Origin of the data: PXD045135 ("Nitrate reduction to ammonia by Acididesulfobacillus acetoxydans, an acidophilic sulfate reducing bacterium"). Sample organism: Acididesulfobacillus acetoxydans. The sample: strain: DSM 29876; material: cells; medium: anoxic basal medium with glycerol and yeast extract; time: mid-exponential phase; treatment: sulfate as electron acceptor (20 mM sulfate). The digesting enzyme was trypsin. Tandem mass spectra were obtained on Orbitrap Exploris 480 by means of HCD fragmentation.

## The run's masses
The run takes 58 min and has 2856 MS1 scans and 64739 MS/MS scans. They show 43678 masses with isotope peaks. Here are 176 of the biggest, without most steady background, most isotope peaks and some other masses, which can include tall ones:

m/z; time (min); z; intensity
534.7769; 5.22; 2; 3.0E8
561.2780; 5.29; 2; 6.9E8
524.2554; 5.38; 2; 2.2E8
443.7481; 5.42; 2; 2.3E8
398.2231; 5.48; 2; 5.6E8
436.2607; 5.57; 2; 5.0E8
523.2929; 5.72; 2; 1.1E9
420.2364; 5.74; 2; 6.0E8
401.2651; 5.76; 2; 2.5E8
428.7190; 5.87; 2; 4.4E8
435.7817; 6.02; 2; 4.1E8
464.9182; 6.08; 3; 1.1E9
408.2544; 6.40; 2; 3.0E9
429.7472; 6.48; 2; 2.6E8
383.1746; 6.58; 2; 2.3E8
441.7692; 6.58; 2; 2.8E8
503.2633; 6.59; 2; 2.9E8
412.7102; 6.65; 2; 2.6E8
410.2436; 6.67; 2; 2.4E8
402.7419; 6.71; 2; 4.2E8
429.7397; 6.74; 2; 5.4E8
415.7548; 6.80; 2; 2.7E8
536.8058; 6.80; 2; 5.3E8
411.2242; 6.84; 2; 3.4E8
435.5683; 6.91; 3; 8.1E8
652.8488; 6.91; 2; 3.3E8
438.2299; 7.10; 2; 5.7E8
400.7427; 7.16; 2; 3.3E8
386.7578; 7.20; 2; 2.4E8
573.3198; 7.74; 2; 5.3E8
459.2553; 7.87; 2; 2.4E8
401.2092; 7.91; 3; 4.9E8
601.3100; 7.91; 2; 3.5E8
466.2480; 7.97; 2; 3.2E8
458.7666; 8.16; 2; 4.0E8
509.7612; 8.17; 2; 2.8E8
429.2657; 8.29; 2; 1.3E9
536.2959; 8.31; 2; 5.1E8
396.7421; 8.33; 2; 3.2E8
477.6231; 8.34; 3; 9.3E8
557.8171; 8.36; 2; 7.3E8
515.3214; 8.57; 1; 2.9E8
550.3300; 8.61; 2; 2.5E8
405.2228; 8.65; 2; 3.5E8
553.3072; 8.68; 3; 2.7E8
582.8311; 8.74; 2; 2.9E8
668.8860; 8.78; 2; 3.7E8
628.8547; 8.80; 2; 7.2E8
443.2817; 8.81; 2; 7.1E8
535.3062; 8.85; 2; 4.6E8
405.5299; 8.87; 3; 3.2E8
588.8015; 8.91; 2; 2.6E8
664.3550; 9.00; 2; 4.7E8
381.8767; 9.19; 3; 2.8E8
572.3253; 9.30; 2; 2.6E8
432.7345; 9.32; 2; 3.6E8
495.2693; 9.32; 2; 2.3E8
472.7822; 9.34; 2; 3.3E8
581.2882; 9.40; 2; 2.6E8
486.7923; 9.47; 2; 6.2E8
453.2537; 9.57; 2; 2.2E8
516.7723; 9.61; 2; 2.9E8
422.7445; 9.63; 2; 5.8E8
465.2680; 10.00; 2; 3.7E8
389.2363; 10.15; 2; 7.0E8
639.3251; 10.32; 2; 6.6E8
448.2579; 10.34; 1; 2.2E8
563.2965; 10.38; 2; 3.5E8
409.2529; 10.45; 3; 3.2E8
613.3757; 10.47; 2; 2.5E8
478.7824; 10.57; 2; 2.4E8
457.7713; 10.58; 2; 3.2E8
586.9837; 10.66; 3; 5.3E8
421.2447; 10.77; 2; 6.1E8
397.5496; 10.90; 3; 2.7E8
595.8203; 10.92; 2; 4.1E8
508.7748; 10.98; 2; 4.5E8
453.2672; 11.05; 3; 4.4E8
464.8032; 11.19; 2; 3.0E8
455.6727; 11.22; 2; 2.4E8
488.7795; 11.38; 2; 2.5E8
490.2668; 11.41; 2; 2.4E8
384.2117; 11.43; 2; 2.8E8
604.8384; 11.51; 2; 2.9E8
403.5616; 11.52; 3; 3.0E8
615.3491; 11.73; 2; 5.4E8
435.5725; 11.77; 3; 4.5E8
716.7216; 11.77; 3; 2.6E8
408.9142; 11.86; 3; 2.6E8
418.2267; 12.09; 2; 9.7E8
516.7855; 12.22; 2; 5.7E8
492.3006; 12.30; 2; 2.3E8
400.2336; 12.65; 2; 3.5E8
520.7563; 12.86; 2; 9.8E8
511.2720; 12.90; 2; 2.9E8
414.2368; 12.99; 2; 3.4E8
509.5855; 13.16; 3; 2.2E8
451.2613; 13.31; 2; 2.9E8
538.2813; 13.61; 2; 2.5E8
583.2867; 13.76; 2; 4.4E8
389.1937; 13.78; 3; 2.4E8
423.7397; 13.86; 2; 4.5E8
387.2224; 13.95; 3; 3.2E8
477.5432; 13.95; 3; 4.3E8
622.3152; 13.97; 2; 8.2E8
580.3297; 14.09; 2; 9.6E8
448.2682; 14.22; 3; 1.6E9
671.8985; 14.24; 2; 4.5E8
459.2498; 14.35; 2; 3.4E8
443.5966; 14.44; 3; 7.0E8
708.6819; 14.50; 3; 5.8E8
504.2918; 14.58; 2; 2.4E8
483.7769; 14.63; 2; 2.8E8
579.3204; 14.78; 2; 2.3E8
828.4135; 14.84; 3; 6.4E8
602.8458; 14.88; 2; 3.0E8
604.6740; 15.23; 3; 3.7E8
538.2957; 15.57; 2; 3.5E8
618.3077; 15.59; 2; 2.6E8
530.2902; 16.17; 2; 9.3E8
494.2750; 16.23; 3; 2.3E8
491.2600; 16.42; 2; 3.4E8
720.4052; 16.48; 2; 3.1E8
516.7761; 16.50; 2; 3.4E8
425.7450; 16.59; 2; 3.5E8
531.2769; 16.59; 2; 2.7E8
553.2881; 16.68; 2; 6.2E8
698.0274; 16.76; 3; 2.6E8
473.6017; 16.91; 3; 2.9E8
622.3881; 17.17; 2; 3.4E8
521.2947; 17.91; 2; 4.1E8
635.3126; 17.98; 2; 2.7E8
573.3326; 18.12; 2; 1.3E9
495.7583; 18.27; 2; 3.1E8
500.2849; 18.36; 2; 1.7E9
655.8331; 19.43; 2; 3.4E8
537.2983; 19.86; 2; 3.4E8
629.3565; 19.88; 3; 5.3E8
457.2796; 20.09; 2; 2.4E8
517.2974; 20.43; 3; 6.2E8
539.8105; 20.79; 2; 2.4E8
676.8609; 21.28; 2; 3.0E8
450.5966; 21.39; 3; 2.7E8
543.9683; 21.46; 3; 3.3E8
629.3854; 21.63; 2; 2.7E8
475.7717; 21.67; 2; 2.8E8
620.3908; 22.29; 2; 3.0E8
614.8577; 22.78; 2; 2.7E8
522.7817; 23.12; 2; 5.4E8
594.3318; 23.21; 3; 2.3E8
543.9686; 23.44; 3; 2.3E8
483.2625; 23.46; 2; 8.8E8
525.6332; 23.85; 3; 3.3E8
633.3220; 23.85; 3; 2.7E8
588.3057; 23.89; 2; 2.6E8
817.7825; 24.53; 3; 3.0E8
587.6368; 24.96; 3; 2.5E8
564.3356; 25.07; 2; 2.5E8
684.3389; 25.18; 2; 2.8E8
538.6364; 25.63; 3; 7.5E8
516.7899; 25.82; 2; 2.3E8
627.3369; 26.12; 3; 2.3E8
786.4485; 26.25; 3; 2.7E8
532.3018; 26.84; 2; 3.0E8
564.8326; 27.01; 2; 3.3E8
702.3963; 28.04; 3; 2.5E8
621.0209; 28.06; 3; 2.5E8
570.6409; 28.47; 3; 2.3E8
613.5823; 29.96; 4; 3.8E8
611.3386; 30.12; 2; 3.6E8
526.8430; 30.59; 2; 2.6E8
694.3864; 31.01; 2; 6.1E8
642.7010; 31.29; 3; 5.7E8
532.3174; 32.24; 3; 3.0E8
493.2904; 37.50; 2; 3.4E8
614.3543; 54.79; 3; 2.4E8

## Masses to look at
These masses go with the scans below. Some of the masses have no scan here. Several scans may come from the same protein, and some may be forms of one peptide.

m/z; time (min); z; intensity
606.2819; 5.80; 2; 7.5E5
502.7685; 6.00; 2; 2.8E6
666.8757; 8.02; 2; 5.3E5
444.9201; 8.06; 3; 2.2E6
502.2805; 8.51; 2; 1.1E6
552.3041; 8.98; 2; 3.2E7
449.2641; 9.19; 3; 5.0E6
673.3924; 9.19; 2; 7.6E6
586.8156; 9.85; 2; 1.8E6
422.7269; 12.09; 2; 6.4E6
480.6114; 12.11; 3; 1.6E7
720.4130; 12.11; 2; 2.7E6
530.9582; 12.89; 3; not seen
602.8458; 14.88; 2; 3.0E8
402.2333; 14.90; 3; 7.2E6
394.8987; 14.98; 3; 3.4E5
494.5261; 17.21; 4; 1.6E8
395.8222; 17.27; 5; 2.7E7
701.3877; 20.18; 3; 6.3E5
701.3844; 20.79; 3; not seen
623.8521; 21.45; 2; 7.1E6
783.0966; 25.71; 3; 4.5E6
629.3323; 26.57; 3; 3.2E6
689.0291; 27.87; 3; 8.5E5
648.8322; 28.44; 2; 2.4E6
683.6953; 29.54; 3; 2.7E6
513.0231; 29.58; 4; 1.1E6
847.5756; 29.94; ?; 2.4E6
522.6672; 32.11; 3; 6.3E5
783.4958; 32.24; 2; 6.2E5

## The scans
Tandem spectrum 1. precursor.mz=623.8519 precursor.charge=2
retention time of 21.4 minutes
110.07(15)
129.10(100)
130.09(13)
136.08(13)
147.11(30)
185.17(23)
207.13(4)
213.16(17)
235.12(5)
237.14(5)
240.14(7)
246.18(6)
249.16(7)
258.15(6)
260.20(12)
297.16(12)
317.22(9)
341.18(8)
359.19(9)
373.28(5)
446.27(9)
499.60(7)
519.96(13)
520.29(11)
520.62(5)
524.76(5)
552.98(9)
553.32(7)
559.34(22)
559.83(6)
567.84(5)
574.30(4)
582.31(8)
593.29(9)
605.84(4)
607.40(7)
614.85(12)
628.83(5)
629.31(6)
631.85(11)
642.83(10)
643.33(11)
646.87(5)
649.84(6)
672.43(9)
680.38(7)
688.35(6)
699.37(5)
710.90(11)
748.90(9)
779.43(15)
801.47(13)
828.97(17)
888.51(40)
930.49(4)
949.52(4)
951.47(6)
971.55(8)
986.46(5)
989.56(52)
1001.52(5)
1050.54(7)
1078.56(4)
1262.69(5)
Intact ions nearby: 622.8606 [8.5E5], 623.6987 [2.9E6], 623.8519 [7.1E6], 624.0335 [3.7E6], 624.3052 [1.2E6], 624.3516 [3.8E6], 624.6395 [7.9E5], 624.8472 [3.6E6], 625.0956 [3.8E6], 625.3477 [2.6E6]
Interpreted peaks:
147.11 → y1
246.18 → y2
317.22 → y3
446.27 → y4
672.43 → y6
801.47 → y7
888.51 → y8
989.56 → y9
258.15 → b2
359.19 → b3
688.35 → b6
930.49 → b8
1001.52 → b9
129.10 → y1-H2O
130.09 → y1-NH3
971.55 → y9-H2O
240.14 → b2-H2O
341.18 → b3-H2O
614.85 → p-H2O++
Putative peptide: (ac)-SKTSEIIEAVK
ID confidence: 90%
Other candidates: SK(ac)TSEIIEAVK [10%]

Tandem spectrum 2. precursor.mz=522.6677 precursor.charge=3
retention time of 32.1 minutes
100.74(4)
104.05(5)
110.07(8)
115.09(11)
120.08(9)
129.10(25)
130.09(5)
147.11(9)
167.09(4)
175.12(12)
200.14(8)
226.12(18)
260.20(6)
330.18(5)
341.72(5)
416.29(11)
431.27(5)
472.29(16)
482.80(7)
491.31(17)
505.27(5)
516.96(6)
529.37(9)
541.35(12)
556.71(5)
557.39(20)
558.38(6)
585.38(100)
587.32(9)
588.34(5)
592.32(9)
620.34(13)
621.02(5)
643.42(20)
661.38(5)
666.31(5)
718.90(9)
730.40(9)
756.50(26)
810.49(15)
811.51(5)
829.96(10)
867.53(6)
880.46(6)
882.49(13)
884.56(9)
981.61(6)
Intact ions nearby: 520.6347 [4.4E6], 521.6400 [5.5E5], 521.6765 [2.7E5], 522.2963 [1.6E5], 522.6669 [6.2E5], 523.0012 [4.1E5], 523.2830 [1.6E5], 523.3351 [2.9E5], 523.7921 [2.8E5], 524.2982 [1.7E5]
Interpreted peaks:
147.11 → y1
260.20 → y2
416.29 → y4
529.37 → y5
643.42 → y6
756.50 → y7
884.56 → y8
981.61 → y9
491.31 → y9++
472.29 → b4
585.38 → b5
341.72 → b6++
810.49 → b7
129.10 → y1-H2O
130.09 → y1-NH3
200.14 → y4-NH3++
867.53 → y8-NH3
482.80 → y9-NH3++
226.12 → int PQ
Putative peptide: TRLTLPQLNIGVLK
ID confidence: 99%

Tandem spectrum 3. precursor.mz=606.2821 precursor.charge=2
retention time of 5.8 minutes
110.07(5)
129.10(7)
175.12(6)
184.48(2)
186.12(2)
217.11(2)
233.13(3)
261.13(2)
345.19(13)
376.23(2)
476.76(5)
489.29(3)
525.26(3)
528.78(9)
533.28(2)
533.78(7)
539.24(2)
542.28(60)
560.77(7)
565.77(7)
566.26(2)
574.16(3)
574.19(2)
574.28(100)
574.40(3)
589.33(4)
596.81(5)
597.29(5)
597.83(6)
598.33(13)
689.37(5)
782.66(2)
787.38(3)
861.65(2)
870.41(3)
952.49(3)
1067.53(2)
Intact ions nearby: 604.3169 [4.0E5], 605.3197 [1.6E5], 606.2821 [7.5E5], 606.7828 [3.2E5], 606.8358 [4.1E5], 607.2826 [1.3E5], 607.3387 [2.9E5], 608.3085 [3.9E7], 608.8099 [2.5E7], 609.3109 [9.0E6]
Interpreted peaks:
175.12 → y1
489.29 → y4
689.37 → y6
345.19 → y6++
261.13 → b2
787.38 → y7-NH3
233.13 → a2
574.28 → p-CH4SO++
Putative peptide: M(ox)LM(ox)DAETGRR
ID confidence: 90%

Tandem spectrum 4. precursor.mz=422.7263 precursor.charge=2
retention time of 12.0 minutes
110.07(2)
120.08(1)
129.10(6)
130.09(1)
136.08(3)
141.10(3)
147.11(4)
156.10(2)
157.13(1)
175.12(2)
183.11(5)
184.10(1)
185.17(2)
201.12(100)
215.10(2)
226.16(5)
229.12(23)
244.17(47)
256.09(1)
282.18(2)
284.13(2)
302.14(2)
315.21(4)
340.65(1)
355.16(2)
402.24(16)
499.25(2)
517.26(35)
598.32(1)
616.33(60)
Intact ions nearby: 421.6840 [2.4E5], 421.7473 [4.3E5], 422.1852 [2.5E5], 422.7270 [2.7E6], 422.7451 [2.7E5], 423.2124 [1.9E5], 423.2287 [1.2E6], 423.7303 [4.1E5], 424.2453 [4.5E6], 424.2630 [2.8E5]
Interpreted peaks:
147.11 → y1
244.17 → y2
315.21 → y3
402.24 → y4
517.26 → y5
616.33 → y6
229.12 → b2
129.10 → y1-H2O
130.09 → y1-NH3
226.16 → y2-H2O
499.25 → y5-H2O
598.32 → y6-H2O
201.12 → a2
215.10 → int VD
284.13 → int VDS-H2O
302.14 → int VDS
Putative peptide: DLVDSAPK
ID confidence: 99%

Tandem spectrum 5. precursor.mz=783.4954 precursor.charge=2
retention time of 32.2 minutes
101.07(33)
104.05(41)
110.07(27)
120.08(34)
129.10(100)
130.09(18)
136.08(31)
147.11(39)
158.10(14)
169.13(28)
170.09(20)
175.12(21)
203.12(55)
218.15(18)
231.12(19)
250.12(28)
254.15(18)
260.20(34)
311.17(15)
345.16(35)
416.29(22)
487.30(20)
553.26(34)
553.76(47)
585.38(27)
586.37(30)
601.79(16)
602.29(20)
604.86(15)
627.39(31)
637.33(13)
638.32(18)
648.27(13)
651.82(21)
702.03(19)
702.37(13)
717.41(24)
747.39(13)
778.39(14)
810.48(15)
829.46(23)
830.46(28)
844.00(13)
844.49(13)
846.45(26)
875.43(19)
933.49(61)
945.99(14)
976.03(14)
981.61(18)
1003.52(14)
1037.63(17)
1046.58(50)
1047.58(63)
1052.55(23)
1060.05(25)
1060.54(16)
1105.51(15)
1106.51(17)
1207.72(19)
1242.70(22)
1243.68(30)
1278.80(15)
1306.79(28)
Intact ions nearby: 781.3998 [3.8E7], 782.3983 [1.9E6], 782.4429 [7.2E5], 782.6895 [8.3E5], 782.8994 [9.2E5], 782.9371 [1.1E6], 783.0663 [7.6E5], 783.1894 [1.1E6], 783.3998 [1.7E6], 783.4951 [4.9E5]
The same neutral mass as scan 2, in a different charge state and at about the same time. Shared peaks include that scan's b5, y1, y2, y4 and y9.
Interpreted peaks:
147.11 → y1
260.20 → y2
416.29 → y4
981.61 → y9
585.38 → b5
1037.63 → b9
1207.72 → b11
1306.79 → b12
129.10 → y1-H2O
130.09 → y1-NH3
1278.80 → a12
101.07 → imm(Q)
Putative peptide: TRLTLPQLNIGVLK
ID confidence: 90%
Probable co-eluting peptide: MVNIAMHGHNPVLSEMVVAAAR/3 at m/z 783.07, with y1 175.12, b2 231.12, b3 345.16, y5 487.30, y6 586.37, y7 717.41, y8 846.45, y9 933.49, y10 1046.58, b10 1105.51, y12 1242.70

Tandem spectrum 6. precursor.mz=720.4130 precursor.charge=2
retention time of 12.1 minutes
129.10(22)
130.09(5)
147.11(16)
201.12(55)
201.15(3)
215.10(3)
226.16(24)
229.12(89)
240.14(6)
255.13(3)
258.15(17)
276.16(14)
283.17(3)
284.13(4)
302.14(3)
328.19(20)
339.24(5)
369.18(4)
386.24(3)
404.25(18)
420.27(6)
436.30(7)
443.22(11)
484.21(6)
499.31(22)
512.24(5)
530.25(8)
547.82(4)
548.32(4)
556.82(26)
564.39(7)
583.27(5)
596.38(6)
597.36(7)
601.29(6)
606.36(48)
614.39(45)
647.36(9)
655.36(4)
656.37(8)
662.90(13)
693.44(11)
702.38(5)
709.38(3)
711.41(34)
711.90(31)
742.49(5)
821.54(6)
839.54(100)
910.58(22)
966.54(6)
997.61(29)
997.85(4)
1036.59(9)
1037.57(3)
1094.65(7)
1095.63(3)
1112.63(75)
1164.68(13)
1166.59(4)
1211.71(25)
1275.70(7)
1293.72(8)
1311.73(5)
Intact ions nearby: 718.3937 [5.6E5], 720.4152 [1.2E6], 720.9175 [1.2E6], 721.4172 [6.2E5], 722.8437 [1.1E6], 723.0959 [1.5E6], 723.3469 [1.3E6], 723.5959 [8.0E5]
Compared with scan 4, this peptide measures about 595.37 Da heavier. The peaks in common include scan 4's b2 and y1. Moved by the same mass: scan 4's y2 to 839.54 (y7 here), y3 to 910.58 (y8 here), y4 to 997.61 (y9 here), y5 to 1112.63 (y10 here), y6 to 1211.71 (y11 here).
Interpreted peaks:
147.11 → y1
276.16 → y2
404.25 → y3
614.39 → y5
742.49 → y6
839.54 → y7
420.27 → y7++
910.58 → y8
997.61 → y9
499.31 → y9++
1112.63 → y10
556.82 → y10++
1211.71 → y11
606.36 → y11++
662.90 → y12++
229.12 → b2
328.19 → b3
443.22 → b4
530.25 → b5
601.29 → b6
1036.59 → b10
1164.68 → b11
1293.72 → b12
647.36 → b12++
129.10 → y1-H2O
130.09 → y1-NH3
258.15 → y2-H2O
386.24 → y3-H2O
596.38 → y5-H2O
597.36 → y5-NH3
821.54 → y7-H2O
1095.63 → y10-NH3
547.82 → y10-H2O++
512.24 → b5-H2O
583.27 → b6-H2O
1275.70 → b12-H2O
201.12 → a2
711.41 → p-H2O++
711.90 → p-NH3++
215.10 → int VD
226.16 → int PK
284.13 → int VDS-H2O
302.14 → int VDS
339.24 → int KPI
436.30 → int PKPI
564.39 → int PKPIK
548.32 → y10-H2O++ 13C
Putative peptide: DLVDSAPKPIKEK
ID confidence: 99%

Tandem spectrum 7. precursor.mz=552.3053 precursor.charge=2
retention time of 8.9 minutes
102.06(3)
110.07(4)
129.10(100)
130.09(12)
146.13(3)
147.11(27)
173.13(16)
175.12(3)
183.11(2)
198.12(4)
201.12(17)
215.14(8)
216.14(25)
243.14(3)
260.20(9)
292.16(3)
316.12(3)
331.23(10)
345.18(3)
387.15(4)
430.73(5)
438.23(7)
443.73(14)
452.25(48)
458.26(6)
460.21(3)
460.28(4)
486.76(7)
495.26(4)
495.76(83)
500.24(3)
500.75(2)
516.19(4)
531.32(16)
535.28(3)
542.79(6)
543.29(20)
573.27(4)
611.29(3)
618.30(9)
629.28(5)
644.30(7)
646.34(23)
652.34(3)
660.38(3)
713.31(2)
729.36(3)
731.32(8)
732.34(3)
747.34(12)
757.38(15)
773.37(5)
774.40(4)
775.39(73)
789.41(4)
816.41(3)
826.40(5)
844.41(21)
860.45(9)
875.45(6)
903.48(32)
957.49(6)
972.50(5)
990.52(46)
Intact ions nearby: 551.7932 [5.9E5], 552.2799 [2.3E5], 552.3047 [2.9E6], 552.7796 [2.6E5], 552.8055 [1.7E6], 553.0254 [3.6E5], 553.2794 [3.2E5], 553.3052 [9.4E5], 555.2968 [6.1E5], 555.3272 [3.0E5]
Interpreted peaks:
147.11 → y1
260.20 → y2
331.23 → y3
460.28 → y4
531.32 → y5
646.34 → y6
775.39 → y7
903.48 → y8
452.25 → y8++
990.52 → y9
495.76 → y9++
201.12 → b2
458.26 → b4
773.37 → b7
844.41 → b8
957.49 → b9
129.10 → y1-H2O
130.09 → y1-NH3
757.38 → y7-H2O
443.73 → y8-NH3++
972.50 → y9-H2O
486.76 → y9-H2O++
183.11 → b2-H2O
826.40 → b8-H2O
173.13 → a2
816.41 → a8
198.12 → int SK-H2O
216.14 → int SK
316.12 → int EDA
345.18 → int SKE
387.15 → int DAEA
460.21 → int SKED
102.06 → imm(E)
Putative peptide: ISKEDAEALK
ID confidence: 99%

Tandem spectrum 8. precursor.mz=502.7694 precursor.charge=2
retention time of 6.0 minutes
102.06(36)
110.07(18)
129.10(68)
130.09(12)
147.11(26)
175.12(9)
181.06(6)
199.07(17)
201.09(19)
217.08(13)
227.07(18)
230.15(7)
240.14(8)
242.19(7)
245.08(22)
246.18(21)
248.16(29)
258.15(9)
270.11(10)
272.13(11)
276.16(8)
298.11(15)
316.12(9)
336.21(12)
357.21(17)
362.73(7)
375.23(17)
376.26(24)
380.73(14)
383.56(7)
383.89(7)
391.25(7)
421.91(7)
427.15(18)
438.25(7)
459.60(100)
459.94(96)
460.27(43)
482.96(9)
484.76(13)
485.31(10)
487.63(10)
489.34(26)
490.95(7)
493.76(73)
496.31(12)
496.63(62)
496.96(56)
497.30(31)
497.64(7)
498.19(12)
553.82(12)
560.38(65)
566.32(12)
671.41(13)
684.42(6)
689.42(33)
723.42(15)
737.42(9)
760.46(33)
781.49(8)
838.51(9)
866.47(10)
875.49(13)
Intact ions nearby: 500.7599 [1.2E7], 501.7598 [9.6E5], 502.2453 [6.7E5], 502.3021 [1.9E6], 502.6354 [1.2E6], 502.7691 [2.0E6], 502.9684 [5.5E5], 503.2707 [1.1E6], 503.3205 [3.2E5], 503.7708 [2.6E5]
Interpreted peaks:
147.11 → y1
248.16 → y2
376.26 → y3
489.34 → y4
560.38 → y5
689.42 → y6
760.46 → y7
380.73 → y7++
875.49 → y8
438.25 → y8++
245.08 → b2
316.12 → b3
129.10 → y1-H2O
130.09 → y1-NH3
230.15 → y2-H2O
671.41 → y6-H2O
336.21 → y6-H2O++
227.07 → b2-H2O
298.11 → b3-H2O
427.15 → b4-H2O
498.19 → b5-H2O
102.06 → a1
217.08 → a2
493.76 → p-H2O++
Putative peptide: EDAEALKTK
ID confidence: 99%

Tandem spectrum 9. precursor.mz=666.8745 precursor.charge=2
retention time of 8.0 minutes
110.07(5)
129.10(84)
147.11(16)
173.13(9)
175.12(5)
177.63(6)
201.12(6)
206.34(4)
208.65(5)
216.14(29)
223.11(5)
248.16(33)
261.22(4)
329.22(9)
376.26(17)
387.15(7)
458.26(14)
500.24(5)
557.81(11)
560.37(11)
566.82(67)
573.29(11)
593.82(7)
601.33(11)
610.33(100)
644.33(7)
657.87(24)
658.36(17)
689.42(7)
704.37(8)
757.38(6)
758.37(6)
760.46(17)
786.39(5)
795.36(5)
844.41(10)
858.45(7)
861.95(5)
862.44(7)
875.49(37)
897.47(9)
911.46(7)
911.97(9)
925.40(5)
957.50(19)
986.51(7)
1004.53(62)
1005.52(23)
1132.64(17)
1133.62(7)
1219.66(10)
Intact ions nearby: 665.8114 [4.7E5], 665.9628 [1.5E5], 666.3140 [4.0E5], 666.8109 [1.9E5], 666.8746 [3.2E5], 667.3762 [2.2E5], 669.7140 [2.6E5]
Relative to scan 7, this peptide measures about 229.14 Da heavier. The peaks in common include that scan's b2, b4, b8, b9 and y1. Shifted by that mass: scan 7's y3 to 560.37 (y5 here), y4 to 689.42 (y6 here), y5 to 760.46 (y7 here), y6 to 875.49 (y8 here), y7 to 1004.53 (y9 here).
Interpreted peaks:
147.11 → y1
248.16 → y2
376.26 → y3
560.37 → y5
689.42 → y6
760.46 → y7
875.49 → y8
1004.53 → y9
1132.64 → y10
566.82 → y10++
1219.66 → y11
610.33 → y11++
201.12 → b2
329.22 → b3
458.26 → b4
573.29 → b5
644.33 → b6
844.41 → b8
957.50 → b9
593.82 → b11++
129.10 → y1-H2O
986.51 → y9-H2O
557.81 → y10-H2O++
601.33 → y11-H2O++
173.13 → a2
657.87 → p-H2O++
658.36 → p-NH3++
216.14 → int SK
387.15 → int DAEA
Putative peptide: ISKEDAEALKTK
ID confidence: 99%

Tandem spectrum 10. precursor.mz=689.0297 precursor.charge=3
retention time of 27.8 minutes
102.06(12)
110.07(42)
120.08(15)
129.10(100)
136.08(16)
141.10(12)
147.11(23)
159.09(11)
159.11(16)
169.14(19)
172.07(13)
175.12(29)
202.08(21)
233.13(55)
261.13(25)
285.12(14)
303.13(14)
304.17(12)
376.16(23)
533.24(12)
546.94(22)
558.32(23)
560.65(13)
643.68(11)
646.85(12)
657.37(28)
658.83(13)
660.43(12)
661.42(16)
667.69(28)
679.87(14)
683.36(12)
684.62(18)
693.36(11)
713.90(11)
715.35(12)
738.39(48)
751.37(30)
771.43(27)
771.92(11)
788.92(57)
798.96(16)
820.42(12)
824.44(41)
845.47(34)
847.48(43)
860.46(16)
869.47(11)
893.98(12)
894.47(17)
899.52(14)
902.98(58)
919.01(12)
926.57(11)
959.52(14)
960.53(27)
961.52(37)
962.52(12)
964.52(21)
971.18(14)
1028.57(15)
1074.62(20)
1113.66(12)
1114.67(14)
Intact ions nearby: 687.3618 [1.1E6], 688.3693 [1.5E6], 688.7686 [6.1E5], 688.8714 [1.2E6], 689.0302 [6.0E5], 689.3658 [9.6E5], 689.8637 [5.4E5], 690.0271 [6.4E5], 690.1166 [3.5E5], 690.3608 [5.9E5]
Interpreted peaks:
175.12 → y1
558.32 → y4
771.43 → y6
1028.57 → y8
738.39 → y12++
788.92 → y13++
845.47 → y14++
902.98 → y15++
959.52 → y16++
261.13 → b2
376.16 → b3
893.98 → y15-H2O++
233.13 → a2
683.36 → p-NH3+++
102.06 → imm(E)
110.07 → imm(H)
120.08 → imm(F)
136.08 → imm(Y)
894.47 → y15-H2O++ 13C
Putative peptide: M(ox)LDLTGYNLEKNVHVFR
ID confidence: 99%

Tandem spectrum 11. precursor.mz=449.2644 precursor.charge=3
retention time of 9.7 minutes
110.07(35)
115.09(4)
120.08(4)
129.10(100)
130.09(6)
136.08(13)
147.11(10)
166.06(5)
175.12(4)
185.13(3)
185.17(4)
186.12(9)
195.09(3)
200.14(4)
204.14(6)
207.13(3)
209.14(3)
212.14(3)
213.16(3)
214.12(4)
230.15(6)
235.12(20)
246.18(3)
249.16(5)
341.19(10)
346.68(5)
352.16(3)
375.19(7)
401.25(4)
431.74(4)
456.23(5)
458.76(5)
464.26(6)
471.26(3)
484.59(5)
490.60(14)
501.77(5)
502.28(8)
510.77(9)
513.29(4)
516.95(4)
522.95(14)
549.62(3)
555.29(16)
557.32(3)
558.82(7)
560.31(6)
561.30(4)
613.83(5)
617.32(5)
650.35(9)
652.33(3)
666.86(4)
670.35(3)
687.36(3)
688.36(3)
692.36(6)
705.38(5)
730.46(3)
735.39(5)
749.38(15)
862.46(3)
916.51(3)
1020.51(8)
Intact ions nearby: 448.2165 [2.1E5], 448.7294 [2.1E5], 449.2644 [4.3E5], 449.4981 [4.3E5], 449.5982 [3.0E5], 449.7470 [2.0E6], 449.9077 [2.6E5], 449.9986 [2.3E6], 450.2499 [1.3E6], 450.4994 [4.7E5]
Interpreted peaks:
147.11 → y1
246.18 → y2
730.46 → y7
401.25 → y8++
916.51 → y9
458.76 → y9++
502.28 → y10++
558.82 → y11++
230.15 → b2
129.10 → y1-H2O
130.09 → y1-NH3
212.14 → b2-H2O
207.13 → b4-NH3++
Putative peptide: TKLSDAGAKVEVK
ID confidence: 90%
Probable co-eluting peptide: TKPHVNVGTIGHVDHGK/4 at m/z 449.75, with y2 204.14, y3 341.19, y4 456.23, b4 464.26, y5 555.29, y6 692.36, y7 749.38, y8 862.46

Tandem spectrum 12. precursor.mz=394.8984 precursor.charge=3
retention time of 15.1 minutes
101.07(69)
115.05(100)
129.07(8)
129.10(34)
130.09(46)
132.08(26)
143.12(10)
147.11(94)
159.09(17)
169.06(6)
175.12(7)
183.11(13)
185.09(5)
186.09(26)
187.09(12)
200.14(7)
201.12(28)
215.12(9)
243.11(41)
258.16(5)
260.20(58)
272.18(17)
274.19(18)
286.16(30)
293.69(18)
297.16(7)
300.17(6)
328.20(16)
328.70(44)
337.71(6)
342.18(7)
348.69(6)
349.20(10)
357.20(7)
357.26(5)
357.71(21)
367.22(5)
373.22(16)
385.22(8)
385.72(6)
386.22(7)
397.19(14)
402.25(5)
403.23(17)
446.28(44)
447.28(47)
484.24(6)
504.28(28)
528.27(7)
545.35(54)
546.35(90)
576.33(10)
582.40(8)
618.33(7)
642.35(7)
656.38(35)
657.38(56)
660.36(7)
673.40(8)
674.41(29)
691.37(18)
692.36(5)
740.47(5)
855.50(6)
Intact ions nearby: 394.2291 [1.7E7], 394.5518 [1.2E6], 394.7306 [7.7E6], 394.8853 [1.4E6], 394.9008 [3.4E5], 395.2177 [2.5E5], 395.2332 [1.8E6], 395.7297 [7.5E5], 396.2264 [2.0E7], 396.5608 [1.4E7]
Compared with scan 6, this peptide measures about 257.14 Da lighter. Shared peaks include scan 6's y1. Shifted by that mass: scan 6's y5 to 357.26 (y3 here), y7 to 582.40 (y5 here), y9 to 740.47 (y7 here), y10 to 855.50 (y8 here).
Interpreted peaks:
147.11 → y1
260.20 → y2
357.26 → y3
582.40 → y5
740.47 → y7
855.50 → y8
129.10 → y1-H2O
130.09 → y1-NH3
201.12 → a2
Putative peptide: DLVDSAPKPIK
ID confidence: 99%
Probable co-eluting peptide: GGQVWIK/2 at m/z 394.23, with b2 115.05, b3 243.11, b4 342.18, y3 446.28, y4 545.35, y5 673.40

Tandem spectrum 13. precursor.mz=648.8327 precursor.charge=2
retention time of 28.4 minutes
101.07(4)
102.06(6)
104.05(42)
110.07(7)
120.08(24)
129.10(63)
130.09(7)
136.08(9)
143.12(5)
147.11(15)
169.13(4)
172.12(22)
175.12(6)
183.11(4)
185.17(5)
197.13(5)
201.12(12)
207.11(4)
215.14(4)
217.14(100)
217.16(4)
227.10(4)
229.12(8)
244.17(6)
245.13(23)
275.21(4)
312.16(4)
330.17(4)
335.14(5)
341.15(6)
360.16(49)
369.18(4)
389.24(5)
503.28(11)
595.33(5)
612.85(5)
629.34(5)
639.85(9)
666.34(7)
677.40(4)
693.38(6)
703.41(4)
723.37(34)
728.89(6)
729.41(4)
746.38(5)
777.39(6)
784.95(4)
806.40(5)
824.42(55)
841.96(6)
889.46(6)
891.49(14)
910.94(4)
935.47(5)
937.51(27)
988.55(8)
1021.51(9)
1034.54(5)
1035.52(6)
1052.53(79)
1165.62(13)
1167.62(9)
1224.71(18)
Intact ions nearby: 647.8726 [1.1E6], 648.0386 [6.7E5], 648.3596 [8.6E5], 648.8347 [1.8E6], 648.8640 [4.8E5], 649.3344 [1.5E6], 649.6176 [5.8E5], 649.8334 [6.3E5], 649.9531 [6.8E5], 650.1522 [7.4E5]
Interpreted peaks:
147.11 → y1
389.24 → y3
503.28 → y4
666.34 → y5
723.37 → y6
824.42 → y7
937.51 → y8
1052.53 → y9
1165.62 → y10
245.13 → b2
360.16 → b3
1021.51 → b9
129.10 → y1-H2O
130.09 → y1-NH3
806.40 → y7-H2O
1035.52 → y9-NH3
217.14 → a2
197.13 → int LT-H2O
201.12 → int LD-CO
215.14 → int LT
229.12 → int LD
312.16 → int DLT-H2O
330.17 → int DLT
335.14 → int GYN
102.06 → imm(E)
104.05 → imm(M)
136.08 → imm(Y)
Putative peptide: MLDLTGYNLEK
ID confidence: 99%

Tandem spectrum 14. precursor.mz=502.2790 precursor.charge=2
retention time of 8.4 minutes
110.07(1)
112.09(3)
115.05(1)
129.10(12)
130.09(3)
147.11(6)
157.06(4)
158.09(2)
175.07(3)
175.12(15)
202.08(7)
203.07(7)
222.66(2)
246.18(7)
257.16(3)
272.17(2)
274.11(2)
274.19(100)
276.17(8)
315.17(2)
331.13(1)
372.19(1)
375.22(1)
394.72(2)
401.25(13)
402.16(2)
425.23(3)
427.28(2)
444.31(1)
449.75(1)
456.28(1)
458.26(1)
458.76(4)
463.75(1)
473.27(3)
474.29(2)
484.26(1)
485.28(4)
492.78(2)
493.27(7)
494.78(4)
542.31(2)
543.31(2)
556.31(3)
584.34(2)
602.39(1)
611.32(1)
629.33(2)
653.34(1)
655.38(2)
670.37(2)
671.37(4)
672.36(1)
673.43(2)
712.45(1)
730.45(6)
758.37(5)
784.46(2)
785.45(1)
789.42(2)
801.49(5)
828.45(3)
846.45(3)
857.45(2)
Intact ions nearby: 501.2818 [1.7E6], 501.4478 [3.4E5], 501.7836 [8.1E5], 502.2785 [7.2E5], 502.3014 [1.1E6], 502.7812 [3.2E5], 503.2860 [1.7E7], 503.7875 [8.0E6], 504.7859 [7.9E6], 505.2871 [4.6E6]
Compared with scan 11, this peptide measures about 342.23 Da lighter. Recurring here: scan 11's y1, y2, y7, y8++ and y9++.
Interpreted peaks:
147.11 → y1
246.18 → y2
375.22 → y3
474.29 → y4
602.39 → y5
673.43 → y6
730.45 → y7
801.49 → y8
401.25 → y8++
458.76 → y9++
203.07 → b2
274.11 → b3
331.13 → b4
402.16 → b5
629.33 → b7
315.17 → b7++
758.37 → b8
857.45 → b9
129.10 → y1-H2O
130.09 → y1-NH3
456.28 → y4-H2O
712.45 → y7-H2O
784.46 → y8-NH3
449.75 → y9-H2O++
611.32 → b7-H2O
175.07 → a2
493.27 → p-H2O++
257.16 → int GAK
Putative peptide: SDAGAKVEVK
ID confidence: 99%

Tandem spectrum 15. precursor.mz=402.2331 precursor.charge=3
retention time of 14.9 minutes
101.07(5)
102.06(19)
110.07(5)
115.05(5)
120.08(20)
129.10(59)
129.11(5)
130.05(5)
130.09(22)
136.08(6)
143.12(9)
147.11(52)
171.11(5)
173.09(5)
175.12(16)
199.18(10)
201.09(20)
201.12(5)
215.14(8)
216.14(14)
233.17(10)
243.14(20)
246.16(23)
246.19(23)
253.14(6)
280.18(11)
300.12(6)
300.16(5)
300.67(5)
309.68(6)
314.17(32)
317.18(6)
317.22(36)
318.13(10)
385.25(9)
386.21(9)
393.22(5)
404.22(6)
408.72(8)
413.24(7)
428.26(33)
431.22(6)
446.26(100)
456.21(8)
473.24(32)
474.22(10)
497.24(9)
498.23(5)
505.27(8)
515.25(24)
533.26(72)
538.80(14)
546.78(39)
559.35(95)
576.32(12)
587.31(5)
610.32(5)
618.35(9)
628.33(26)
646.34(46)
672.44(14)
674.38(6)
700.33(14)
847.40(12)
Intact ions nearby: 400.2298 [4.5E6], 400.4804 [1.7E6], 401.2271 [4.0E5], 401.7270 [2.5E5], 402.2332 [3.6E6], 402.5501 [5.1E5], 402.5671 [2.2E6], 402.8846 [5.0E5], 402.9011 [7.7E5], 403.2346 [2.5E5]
Against scan 1, this peptide measures about 42.01 Da lighter. Recurring here: that scan's y1, y2, y3, y4 and y6. Shifted by that mass: that scan's b2 to 216.14, b3 to 317.18, b6 to 646.34.
Interpreted peaks:
147.11 → y1
246.19 → y2
317.22 → y3
446.26 → y4
559.35 → y5
280.18 → y5++
672.44 → y6
216.14 → b2
317.18 → b3
404.22 → b4
533.26 → b5
646.34 → b6
129.10 → y1-H2O
130.09 → y1-NH3
428.26 → y4-H2O
300.16 → b3-NH3
386.21 → b4-H2O
515.25 → b5-H2O
628.33 → b6-H2O
505.27 → a5
618.35 → a6
143.12 → int AV-CO
171.11 → int AV
173.09 → int EA-CO
201.09 → int EA
215.14 → int EI-CO
243.14 → int EI
300.12 → int TSE-H2O
314.17 → int IEA
318.13 → int TSE
413.24 → int IEAV
431.22 → int TSEI
102.06 → imm(E)
Putative peptide: SKTSEIIEAVK
ID confidence: 99%

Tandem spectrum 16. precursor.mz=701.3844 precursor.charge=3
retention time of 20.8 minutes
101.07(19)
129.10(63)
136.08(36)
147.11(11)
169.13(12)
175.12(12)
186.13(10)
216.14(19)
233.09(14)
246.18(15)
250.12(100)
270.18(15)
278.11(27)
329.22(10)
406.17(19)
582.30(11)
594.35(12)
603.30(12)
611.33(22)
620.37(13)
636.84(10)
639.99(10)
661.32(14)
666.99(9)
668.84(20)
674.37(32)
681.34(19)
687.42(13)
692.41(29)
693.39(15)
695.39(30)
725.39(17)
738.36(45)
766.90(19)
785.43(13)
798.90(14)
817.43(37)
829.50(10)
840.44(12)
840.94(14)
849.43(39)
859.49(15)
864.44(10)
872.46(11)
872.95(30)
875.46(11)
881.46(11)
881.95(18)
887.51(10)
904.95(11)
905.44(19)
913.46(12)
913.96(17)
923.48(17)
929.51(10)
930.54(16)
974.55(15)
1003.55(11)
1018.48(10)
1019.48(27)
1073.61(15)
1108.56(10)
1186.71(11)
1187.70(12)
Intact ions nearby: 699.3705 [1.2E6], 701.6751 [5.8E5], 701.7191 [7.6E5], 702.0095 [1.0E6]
Interpreted peaks:
147.11 → y1
246.18 → y2
1003.55 → y10
829.50 → y16++
129.10 → y1-H2O
695.39 → p-H2O+++
Putative peptide: EDAEALKTKLSDAGAKVEVK
ID confidence: 60%
Probable co-eluting peptide: NYQTM(ox)LDLNAGKGPVYM(ox)R/3 at m/z 701.68, with y1 175.12, b2 278.11, b3 406.17, y5 681.34, y6 738.36, y8 923.48, y10 1108.56

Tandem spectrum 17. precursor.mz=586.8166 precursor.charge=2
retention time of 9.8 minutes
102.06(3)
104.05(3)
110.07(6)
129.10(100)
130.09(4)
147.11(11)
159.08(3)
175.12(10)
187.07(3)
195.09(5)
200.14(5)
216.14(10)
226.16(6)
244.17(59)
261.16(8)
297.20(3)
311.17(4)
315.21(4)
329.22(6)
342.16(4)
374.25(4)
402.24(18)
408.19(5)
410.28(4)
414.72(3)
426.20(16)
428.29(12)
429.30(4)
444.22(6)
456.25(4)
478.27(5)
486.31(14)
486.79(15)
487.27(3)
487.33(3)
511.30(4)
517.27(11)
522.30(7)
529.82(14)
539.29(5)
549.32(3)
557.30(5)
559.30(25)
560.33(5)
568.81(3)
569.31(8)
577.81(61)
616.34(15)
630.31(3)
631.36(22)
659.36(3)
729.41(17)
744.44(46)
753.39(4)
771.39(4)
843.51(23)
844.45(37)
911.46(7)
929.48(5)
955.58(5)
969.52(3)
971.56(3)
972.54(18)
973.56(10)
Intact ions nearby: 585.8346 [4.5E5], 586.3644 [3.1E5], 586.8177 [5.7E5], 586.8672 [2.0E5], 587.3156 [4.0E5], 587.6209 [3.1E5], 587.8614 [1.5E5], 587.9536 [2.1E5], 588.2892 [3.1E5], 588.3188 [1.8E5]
Against scan 4, this peptide measures about 328.18 Da heavier. The peaks in common include that scan's y1, y2, y3, y4, y5 and y6. Moved by the same mass: that scan's b2 to 557.30 (b5 here).
Interpreted peaks:
147.11 → y1
244.17 → y2
315.21 → y3
402.24 → y4
517.27 → y5
616.34 → y6
729.41 → y7
844.45 → y8
972.54 → y9
522.30 → y10++
444.22 → b4
557.30 → b5
771.39 → b7
929.48 → b9
129.10 → y1-H2O
130.09 → y1-NH3
226.16 → y2-H2O
478.27 → y9-NH3++
311.17 → b3-H2O
426.20 → b4-H2O
539.29 → b5-H2O
753.39 → b7-H2O
911.46 → b9-H2O
102.06 → a1
577.81 → p-H2O++
159.08 → int SA
200.14 → int AK
Putative peptide: EAKDLVDSAPK
ID confidence: 99%

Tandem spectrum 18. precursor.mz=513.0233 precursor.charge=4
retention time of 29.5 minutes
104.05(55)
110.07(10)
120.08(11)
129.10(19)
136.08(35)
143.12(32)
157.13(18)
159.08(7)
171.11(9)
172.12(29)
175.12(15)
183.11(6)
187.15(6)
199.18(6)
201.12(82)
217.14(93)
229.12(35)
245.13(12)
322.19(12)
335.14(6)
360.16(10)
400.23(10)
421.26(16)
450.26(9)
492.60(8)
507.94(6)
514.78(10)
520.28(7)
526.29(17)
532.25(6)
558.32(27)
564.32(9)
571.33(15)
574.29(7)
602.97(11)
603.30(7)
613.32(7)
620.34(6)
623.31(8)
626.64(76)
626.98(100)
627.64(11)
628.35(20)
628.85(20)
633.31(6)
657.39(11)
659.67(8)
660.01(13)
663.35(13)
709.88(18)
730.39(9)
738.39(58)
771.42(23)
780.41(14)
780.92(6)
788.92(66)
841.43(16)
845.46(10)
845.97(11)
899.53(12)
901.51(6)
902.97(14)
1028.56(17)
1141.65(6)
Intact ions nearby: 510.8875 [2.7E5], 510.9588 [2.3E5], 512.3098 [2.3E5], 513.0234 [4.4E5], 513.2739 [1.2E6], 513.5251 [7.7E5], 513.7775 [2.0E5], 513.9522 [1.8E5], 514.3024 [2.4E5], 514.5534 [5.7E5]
Relative to scan 10, the neutral mass is about 16.00 Da lighter. The peaks in common include that scan's y1, y4, y6, y8, y12++, y13++, y14++ and y15++. Moved by the same mass: that scan's b3 to 360.16.
Interpreted peaks:
175.12 → y1
322.19 → y2
421.26 → y3
558.32 → y4
657.39 → y5
771.42 → y6
899.53 → y7
450.26 → y7++
1028.56 → y8
514.78 → y8++
1141.65 → y9
571.33 → y9++
628.35 → y10++
709.88 → y11++
738.39 → y12++
492.60 → y12+++
788.92 → y13++
526.29 → y13+++
845.46 → y14++
902.97 → y15++
245.13 → b2
360.16 → b3
574.29 → b5
780.41 → y13-NH3++
217.14 → a2
159.08 → int TG
201.12 → int LD-CO
229.12 → int LD
335.14 → int GYN
104.05 → imm(M)
110.07 → imm(H)
120.08 → imm(F)
136.08 → imm(Y)
628.85 → y10++ 13C
845.97 → y14++ 13C
Putative peptide: MLDLTGYNLEKNVHVFR
ID confidence: 99%

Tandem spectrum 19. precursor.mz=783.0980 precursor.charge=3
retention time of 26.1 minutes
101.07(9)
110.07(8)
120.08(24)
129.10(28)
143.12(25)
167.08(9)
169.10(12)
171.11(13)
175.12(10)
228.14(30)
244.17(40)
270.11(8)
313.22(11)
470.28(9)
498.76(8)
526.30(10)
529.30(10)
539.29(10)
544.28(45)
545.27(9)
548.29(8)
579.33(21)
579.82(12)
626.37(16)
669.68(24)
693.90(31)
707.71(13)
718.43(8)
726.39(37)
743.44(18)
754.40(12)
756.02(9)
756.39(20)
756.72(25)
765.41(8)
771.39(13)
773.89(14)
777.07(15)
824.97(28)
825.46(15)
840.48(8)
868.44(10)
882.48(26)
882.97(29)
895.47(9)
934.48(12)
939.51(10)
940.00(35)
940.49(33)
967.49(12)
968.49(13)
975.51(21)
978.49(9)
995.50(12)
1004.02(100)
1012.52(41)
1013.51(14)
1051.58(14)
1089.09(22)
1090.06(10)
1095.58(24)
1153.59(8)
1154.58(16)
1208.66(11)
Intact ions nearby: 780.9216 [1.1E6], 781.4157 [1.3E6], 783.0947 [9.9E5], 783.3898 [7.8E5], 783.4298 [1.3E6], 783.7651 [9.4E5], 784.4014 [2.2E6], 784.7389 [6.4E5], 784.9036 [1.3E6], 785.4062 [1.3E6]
Interpreted peaks:
175.12 → y1
579.33 → y10++
693.90 → y12++
743.44 → y13++
824.97 → y14++
882.48 → y15++
940.00 → y16++
975.51 → y17++
1004.02 → y18++
1089.09 → y20++
726.39 → y20+++
171.11 → b2
228.14 → b3
995.50 → y18-NH3++
143.12 → a2
120.08 → imm(F)
Putative peptide: GLGLGADDYVTKPFSPREVVAR
ID confidence: 90%
Probable co-eluting peptide: RVEIQPGDTVIISANPIPGNEK/3 at m/z 783.10, with y5 544.28, b5 626.37, b8 895.47, b10 1095.58

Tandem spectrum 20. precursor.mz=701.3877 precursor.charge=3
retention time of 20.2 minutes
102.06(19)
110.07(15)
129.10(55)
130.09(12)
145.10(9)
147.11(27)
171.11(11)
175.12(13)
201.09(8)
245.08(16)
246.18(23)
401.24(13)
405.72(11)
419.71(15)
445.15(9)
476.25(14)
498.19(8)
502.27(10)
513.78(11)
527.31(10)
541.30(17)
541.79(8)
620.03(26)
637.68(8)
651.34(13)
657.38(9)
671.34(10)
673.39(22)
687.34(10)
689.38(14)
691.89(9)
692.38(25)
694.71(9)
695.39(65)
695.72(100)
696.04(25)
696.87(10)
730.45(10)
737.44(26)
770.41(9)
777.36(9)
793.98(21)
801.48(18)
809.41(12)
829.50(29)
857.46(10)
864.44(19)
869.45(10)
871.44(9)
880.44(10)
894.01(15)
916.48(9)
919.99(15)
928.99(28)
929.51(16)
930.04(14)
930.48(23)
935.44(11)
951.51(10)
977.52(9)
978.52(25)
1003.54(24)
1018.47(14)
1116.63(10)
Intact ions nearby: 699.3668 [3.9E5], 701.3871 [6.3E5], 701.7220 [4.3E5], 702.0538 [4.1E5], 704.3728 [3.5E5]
Compared with scan 11, the neutral mass is about 756.37 Da heavier. Recurring here: scan 11's y1, y2, y7, y8++ and y10++.
Interpreted peaks:
147.11 → y1
246.18 → y2
730.45 → y7
801.48 → y8
401.24 → y8++
1003.54 → y10
502.27 → y10++
1116.63 → y11
673.39 → y13++
737.44 → y14++
793.98 → y15++
829.50 → y16++
894.01 → y17++
620.03 → y18+++
245.08 → b2
445.15 → b4
651.34 → b12++
928.99 → b18++
978.52 → b19++
129.10 → y1-H2O
130.09 → y1-NH3
498.19 → b5-H2O
541.30 → b10-H2O++
541.79 → b10-NH3++
919.99 → b18-H2O++
102.06 → a1
695.39 → p-H2O+++
695.72 → p-NH3+++
201.09 → int AE
Putative peptide: EDAEALKTKLSDAGAKVEVK
ID confidence: 99%

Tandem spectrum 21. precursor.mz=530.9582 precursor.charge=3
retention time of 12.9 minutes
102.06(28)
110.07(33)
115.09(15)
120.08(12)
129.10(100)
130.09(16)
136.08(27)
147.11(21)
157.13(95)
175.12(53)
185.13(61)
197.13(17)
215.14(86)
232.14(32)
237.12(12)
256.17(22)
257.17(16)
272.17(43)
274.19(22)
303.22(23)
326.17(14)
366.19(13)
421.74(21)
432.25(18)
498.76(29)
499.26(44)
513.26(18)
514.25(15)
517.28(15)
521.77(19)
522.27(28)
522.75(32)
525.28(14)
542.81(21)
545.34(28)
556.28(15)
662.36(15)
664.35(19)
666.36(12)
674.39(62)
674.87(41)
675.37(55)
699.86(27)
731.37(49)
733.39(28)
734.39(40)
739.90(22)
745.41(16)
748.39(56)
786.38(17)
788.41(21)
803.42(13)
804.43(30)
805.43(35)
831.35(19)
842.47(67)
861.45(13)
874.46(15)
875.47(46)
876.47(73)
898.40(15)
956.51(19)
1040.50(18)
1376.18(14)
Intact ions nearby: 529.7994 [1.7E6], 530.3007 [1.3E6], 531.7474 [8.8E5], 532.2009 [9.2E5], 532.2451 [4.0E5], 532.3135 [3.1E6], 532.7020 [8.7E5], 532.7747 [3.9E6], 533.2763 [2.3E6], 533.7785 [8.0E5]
Interpreted peaks:
175.12 → y1
303.22 → y2
432.25 → y3
545.34 → y4
674.39 → y5
745.41 → y6
842.47 → y7
421.74 → y7++
956.51 → y8
542.81 → y9++
674.87 → y11++
666.36 → y11-NH3++
326.17 → b3-H2O
731.37 → b6-H2O
366.19 → b6-H2O++
699.86 → b12-H2O++
102.06 → a1
215.14 → a2
525.28 → p-NH3+++
136.08 → imm(Y)
675.37 → y11++ 13C
Putative peptide: EITYKNPAELEKR
ID confidence: 99%

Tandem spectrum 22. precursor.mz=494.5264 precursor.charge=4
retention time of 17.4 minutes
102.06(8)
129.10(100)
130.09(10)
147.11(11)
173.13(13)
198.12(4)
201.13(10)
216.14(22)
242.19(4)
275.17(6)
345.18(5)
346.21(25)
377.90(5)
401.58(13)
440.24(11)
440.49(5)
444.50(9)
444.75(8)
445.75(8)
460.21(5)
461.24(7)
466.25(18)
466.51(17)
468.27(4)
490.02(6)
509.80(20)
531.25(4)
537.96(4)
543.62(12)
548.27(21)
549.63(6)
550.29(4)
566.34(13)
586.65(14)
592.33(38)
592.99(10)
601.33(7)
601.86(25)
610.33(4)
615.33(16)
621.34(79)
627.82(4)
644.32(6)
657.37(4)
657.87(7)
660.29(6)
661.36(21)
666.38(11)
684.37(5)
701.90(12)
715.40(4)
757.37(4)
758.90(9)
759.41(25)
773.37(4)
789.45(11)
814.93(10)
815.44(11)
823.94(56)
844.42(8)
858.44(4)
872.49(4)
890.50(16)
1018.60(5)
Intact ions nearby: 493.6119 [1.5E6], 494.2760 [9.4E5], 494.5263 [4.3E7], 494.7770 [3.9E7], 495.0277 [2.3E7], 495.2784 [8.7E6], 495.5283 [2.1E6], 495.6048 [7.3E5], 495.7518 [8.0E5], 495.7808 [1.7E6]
Against scan 9, this peptide measures about 642.34 Da heavier. Recurring here: that scan's b2, b8 and y1. Shifted by that mass: scan 9's y2 to 890.50 (y9 here), y3 to 1018.60 (y10 here).
Interpreted peaks:
147.11 → y1
275.17 → y3
346.21 → y4
461.24 → y5
548.27 → y6
661.36 → y7
789.45 → y8
890.50 → y9
445.75 → y9++
1018.60 → y10
509.80 → y10++
566.34 → y11++
377.90 → y11+++
601.86 → y12++
401.58 → y12+++
666.38 → y13++
701.90 → y14++
468.27 → y14+++
759.41 → y15++
823.94 → y16++
549.63 → y16+++
592.33 → y17+++
444.50 → y17++++
621.34 → y18+++
466.25 → y18++++
201.13 → b2
773.37 → b7
844.42 → b8
657.87 → b12++
815.44 → b15++
586.65 → b17+++
610.33 → b18+++
129.10 → y1-H2O
130.09 → y1-NH3
531.25 → y6-NH3
872.49 → y9-H2O
657.37 → y13-H2O++
814.93 → y16-H2O++
173.13 → a2
490.02 → p-H2O++++
198.12 → int SK-H2O
216.14 → int SK
242.19 → int LK
345.18 → int SKE
460.21 → int SKED
102.06 → imm(E)
444.75 → y17++++ 13C
466.51 → y18++++ 13C
Putative peptide: ISKEDAEALKTKLSDAGAK
ID confidence: 99%

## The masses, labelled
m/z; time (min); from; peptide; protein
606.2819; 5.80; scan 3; M(ox)LM(ox)DAETGRR; Cyclic pyranopterin phosphate synthase (A0A8S0XAG3)
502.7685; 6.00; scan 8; EDAEALKTK; rplL
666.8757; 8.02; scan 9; ISKEDAEALKTK; rplL
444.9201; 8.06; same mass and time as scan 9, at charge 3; ISKEDAEALKTK; rplL
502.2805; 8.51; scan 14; SDAGAKVEVK; rplL
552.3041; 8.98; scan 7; ISKEDAEALK; rplL
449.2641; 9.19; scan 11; TKLSDAGAKVEVK; rplL
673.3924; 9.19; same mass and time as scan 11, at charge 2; TKLSDAGAKVEVK; rplL
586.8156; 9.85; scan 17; EAKDLVDSAPK; rplL
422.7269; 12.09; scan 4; DLVDSAPK; rplL
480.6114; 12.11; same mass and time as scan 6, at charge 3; DLVDSAPKPIKEK; rplL
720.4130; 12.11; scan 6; DLVDSAPKPIKEK; rplL
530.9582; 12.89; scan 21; EITYKNPAELEKR; Methyltransferase domain protein (A0A8S0XD67)
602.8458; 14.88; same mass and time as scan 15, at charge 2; SKTSEIIEAVK; rplL
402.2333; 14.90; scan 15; SKTSEIIEAVK; rplL
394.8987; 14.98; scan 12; DLVDSAPKPIK; rplL
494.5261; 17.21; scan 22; ISKEDAEALKTKLSDAGAK; rplL
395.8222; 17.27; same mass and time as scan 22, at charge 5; ISKEDAEALKTKLSDAGAK; rplL
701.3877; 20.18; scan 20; EDAEALKTKLSDAGAKVEVK; rplL
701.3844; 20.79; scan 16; EDAEALKTKLSDAGAKVEVK (uncertain); rplL, if the peptide is right
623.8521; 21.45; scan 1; (ac)-SKTSEIIEAVK (site uncertain); rplL
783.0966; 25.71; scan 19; GLGLGADDYVTKPFSPREVVAR; Stage 0 sporulation protein A homolog (A0A8S0WF36)
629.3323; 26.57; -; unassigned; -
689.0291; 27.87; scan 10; M(ox)LDLTGYNLEKNVHVFR; Cyclic pyranopterin phosphate synthase (A0A8S0XAG3)
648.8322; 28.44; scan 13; MLDLTGYNLEK; Cyclic pyranopterin phosphate synthase (A0A8S0XAG3)
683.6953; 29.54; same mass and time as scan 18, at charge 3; MLDLTGYNLEKNVHVFR; Cyclic pyranopterin phosphate synthase (A0A8S0XAG3)
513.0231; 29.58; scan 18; MLDLTGYNLEKNVHVFR; Cyclic pyranopterin phosphate synthase (A0A8S0XAG3)
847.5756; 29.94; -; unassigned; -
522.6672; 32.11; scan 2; TRLTLPQLNIGVLK; Methyltransferase domain protein (A0A8S0XD67)
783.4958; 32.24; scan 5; TRLTLPQLNIGVLK; Methyltransferase domain protein (A0A8S0XD67)

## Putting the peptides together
- Scans 1, 4, 6, 7, 8, 9, 11, 12, 14, 15, 17, 20 and 22: 12 peptides of Large ribosomal subunit protein bL12 (rplL, A0A8S0WEH6). These scans cover residues 2-12 and 88-126 of its 126 residues. Scan 16 may belong here too.
- Scans 2, 5 and 21: 2 peptides of Methyltransferase domain protein (DEACI_2052, A0A8S0XD67). These scans cover residues 2-15 and 327-339 of its 652 residues.
- Scans 3, 10, 13 and 18: 3 peptides of Cyclic pyranopterin phosphate synthase (DEACI_0403, A0A8S0XAG3). These scans cover residues 1-17 and 135-144 of its 476 residues.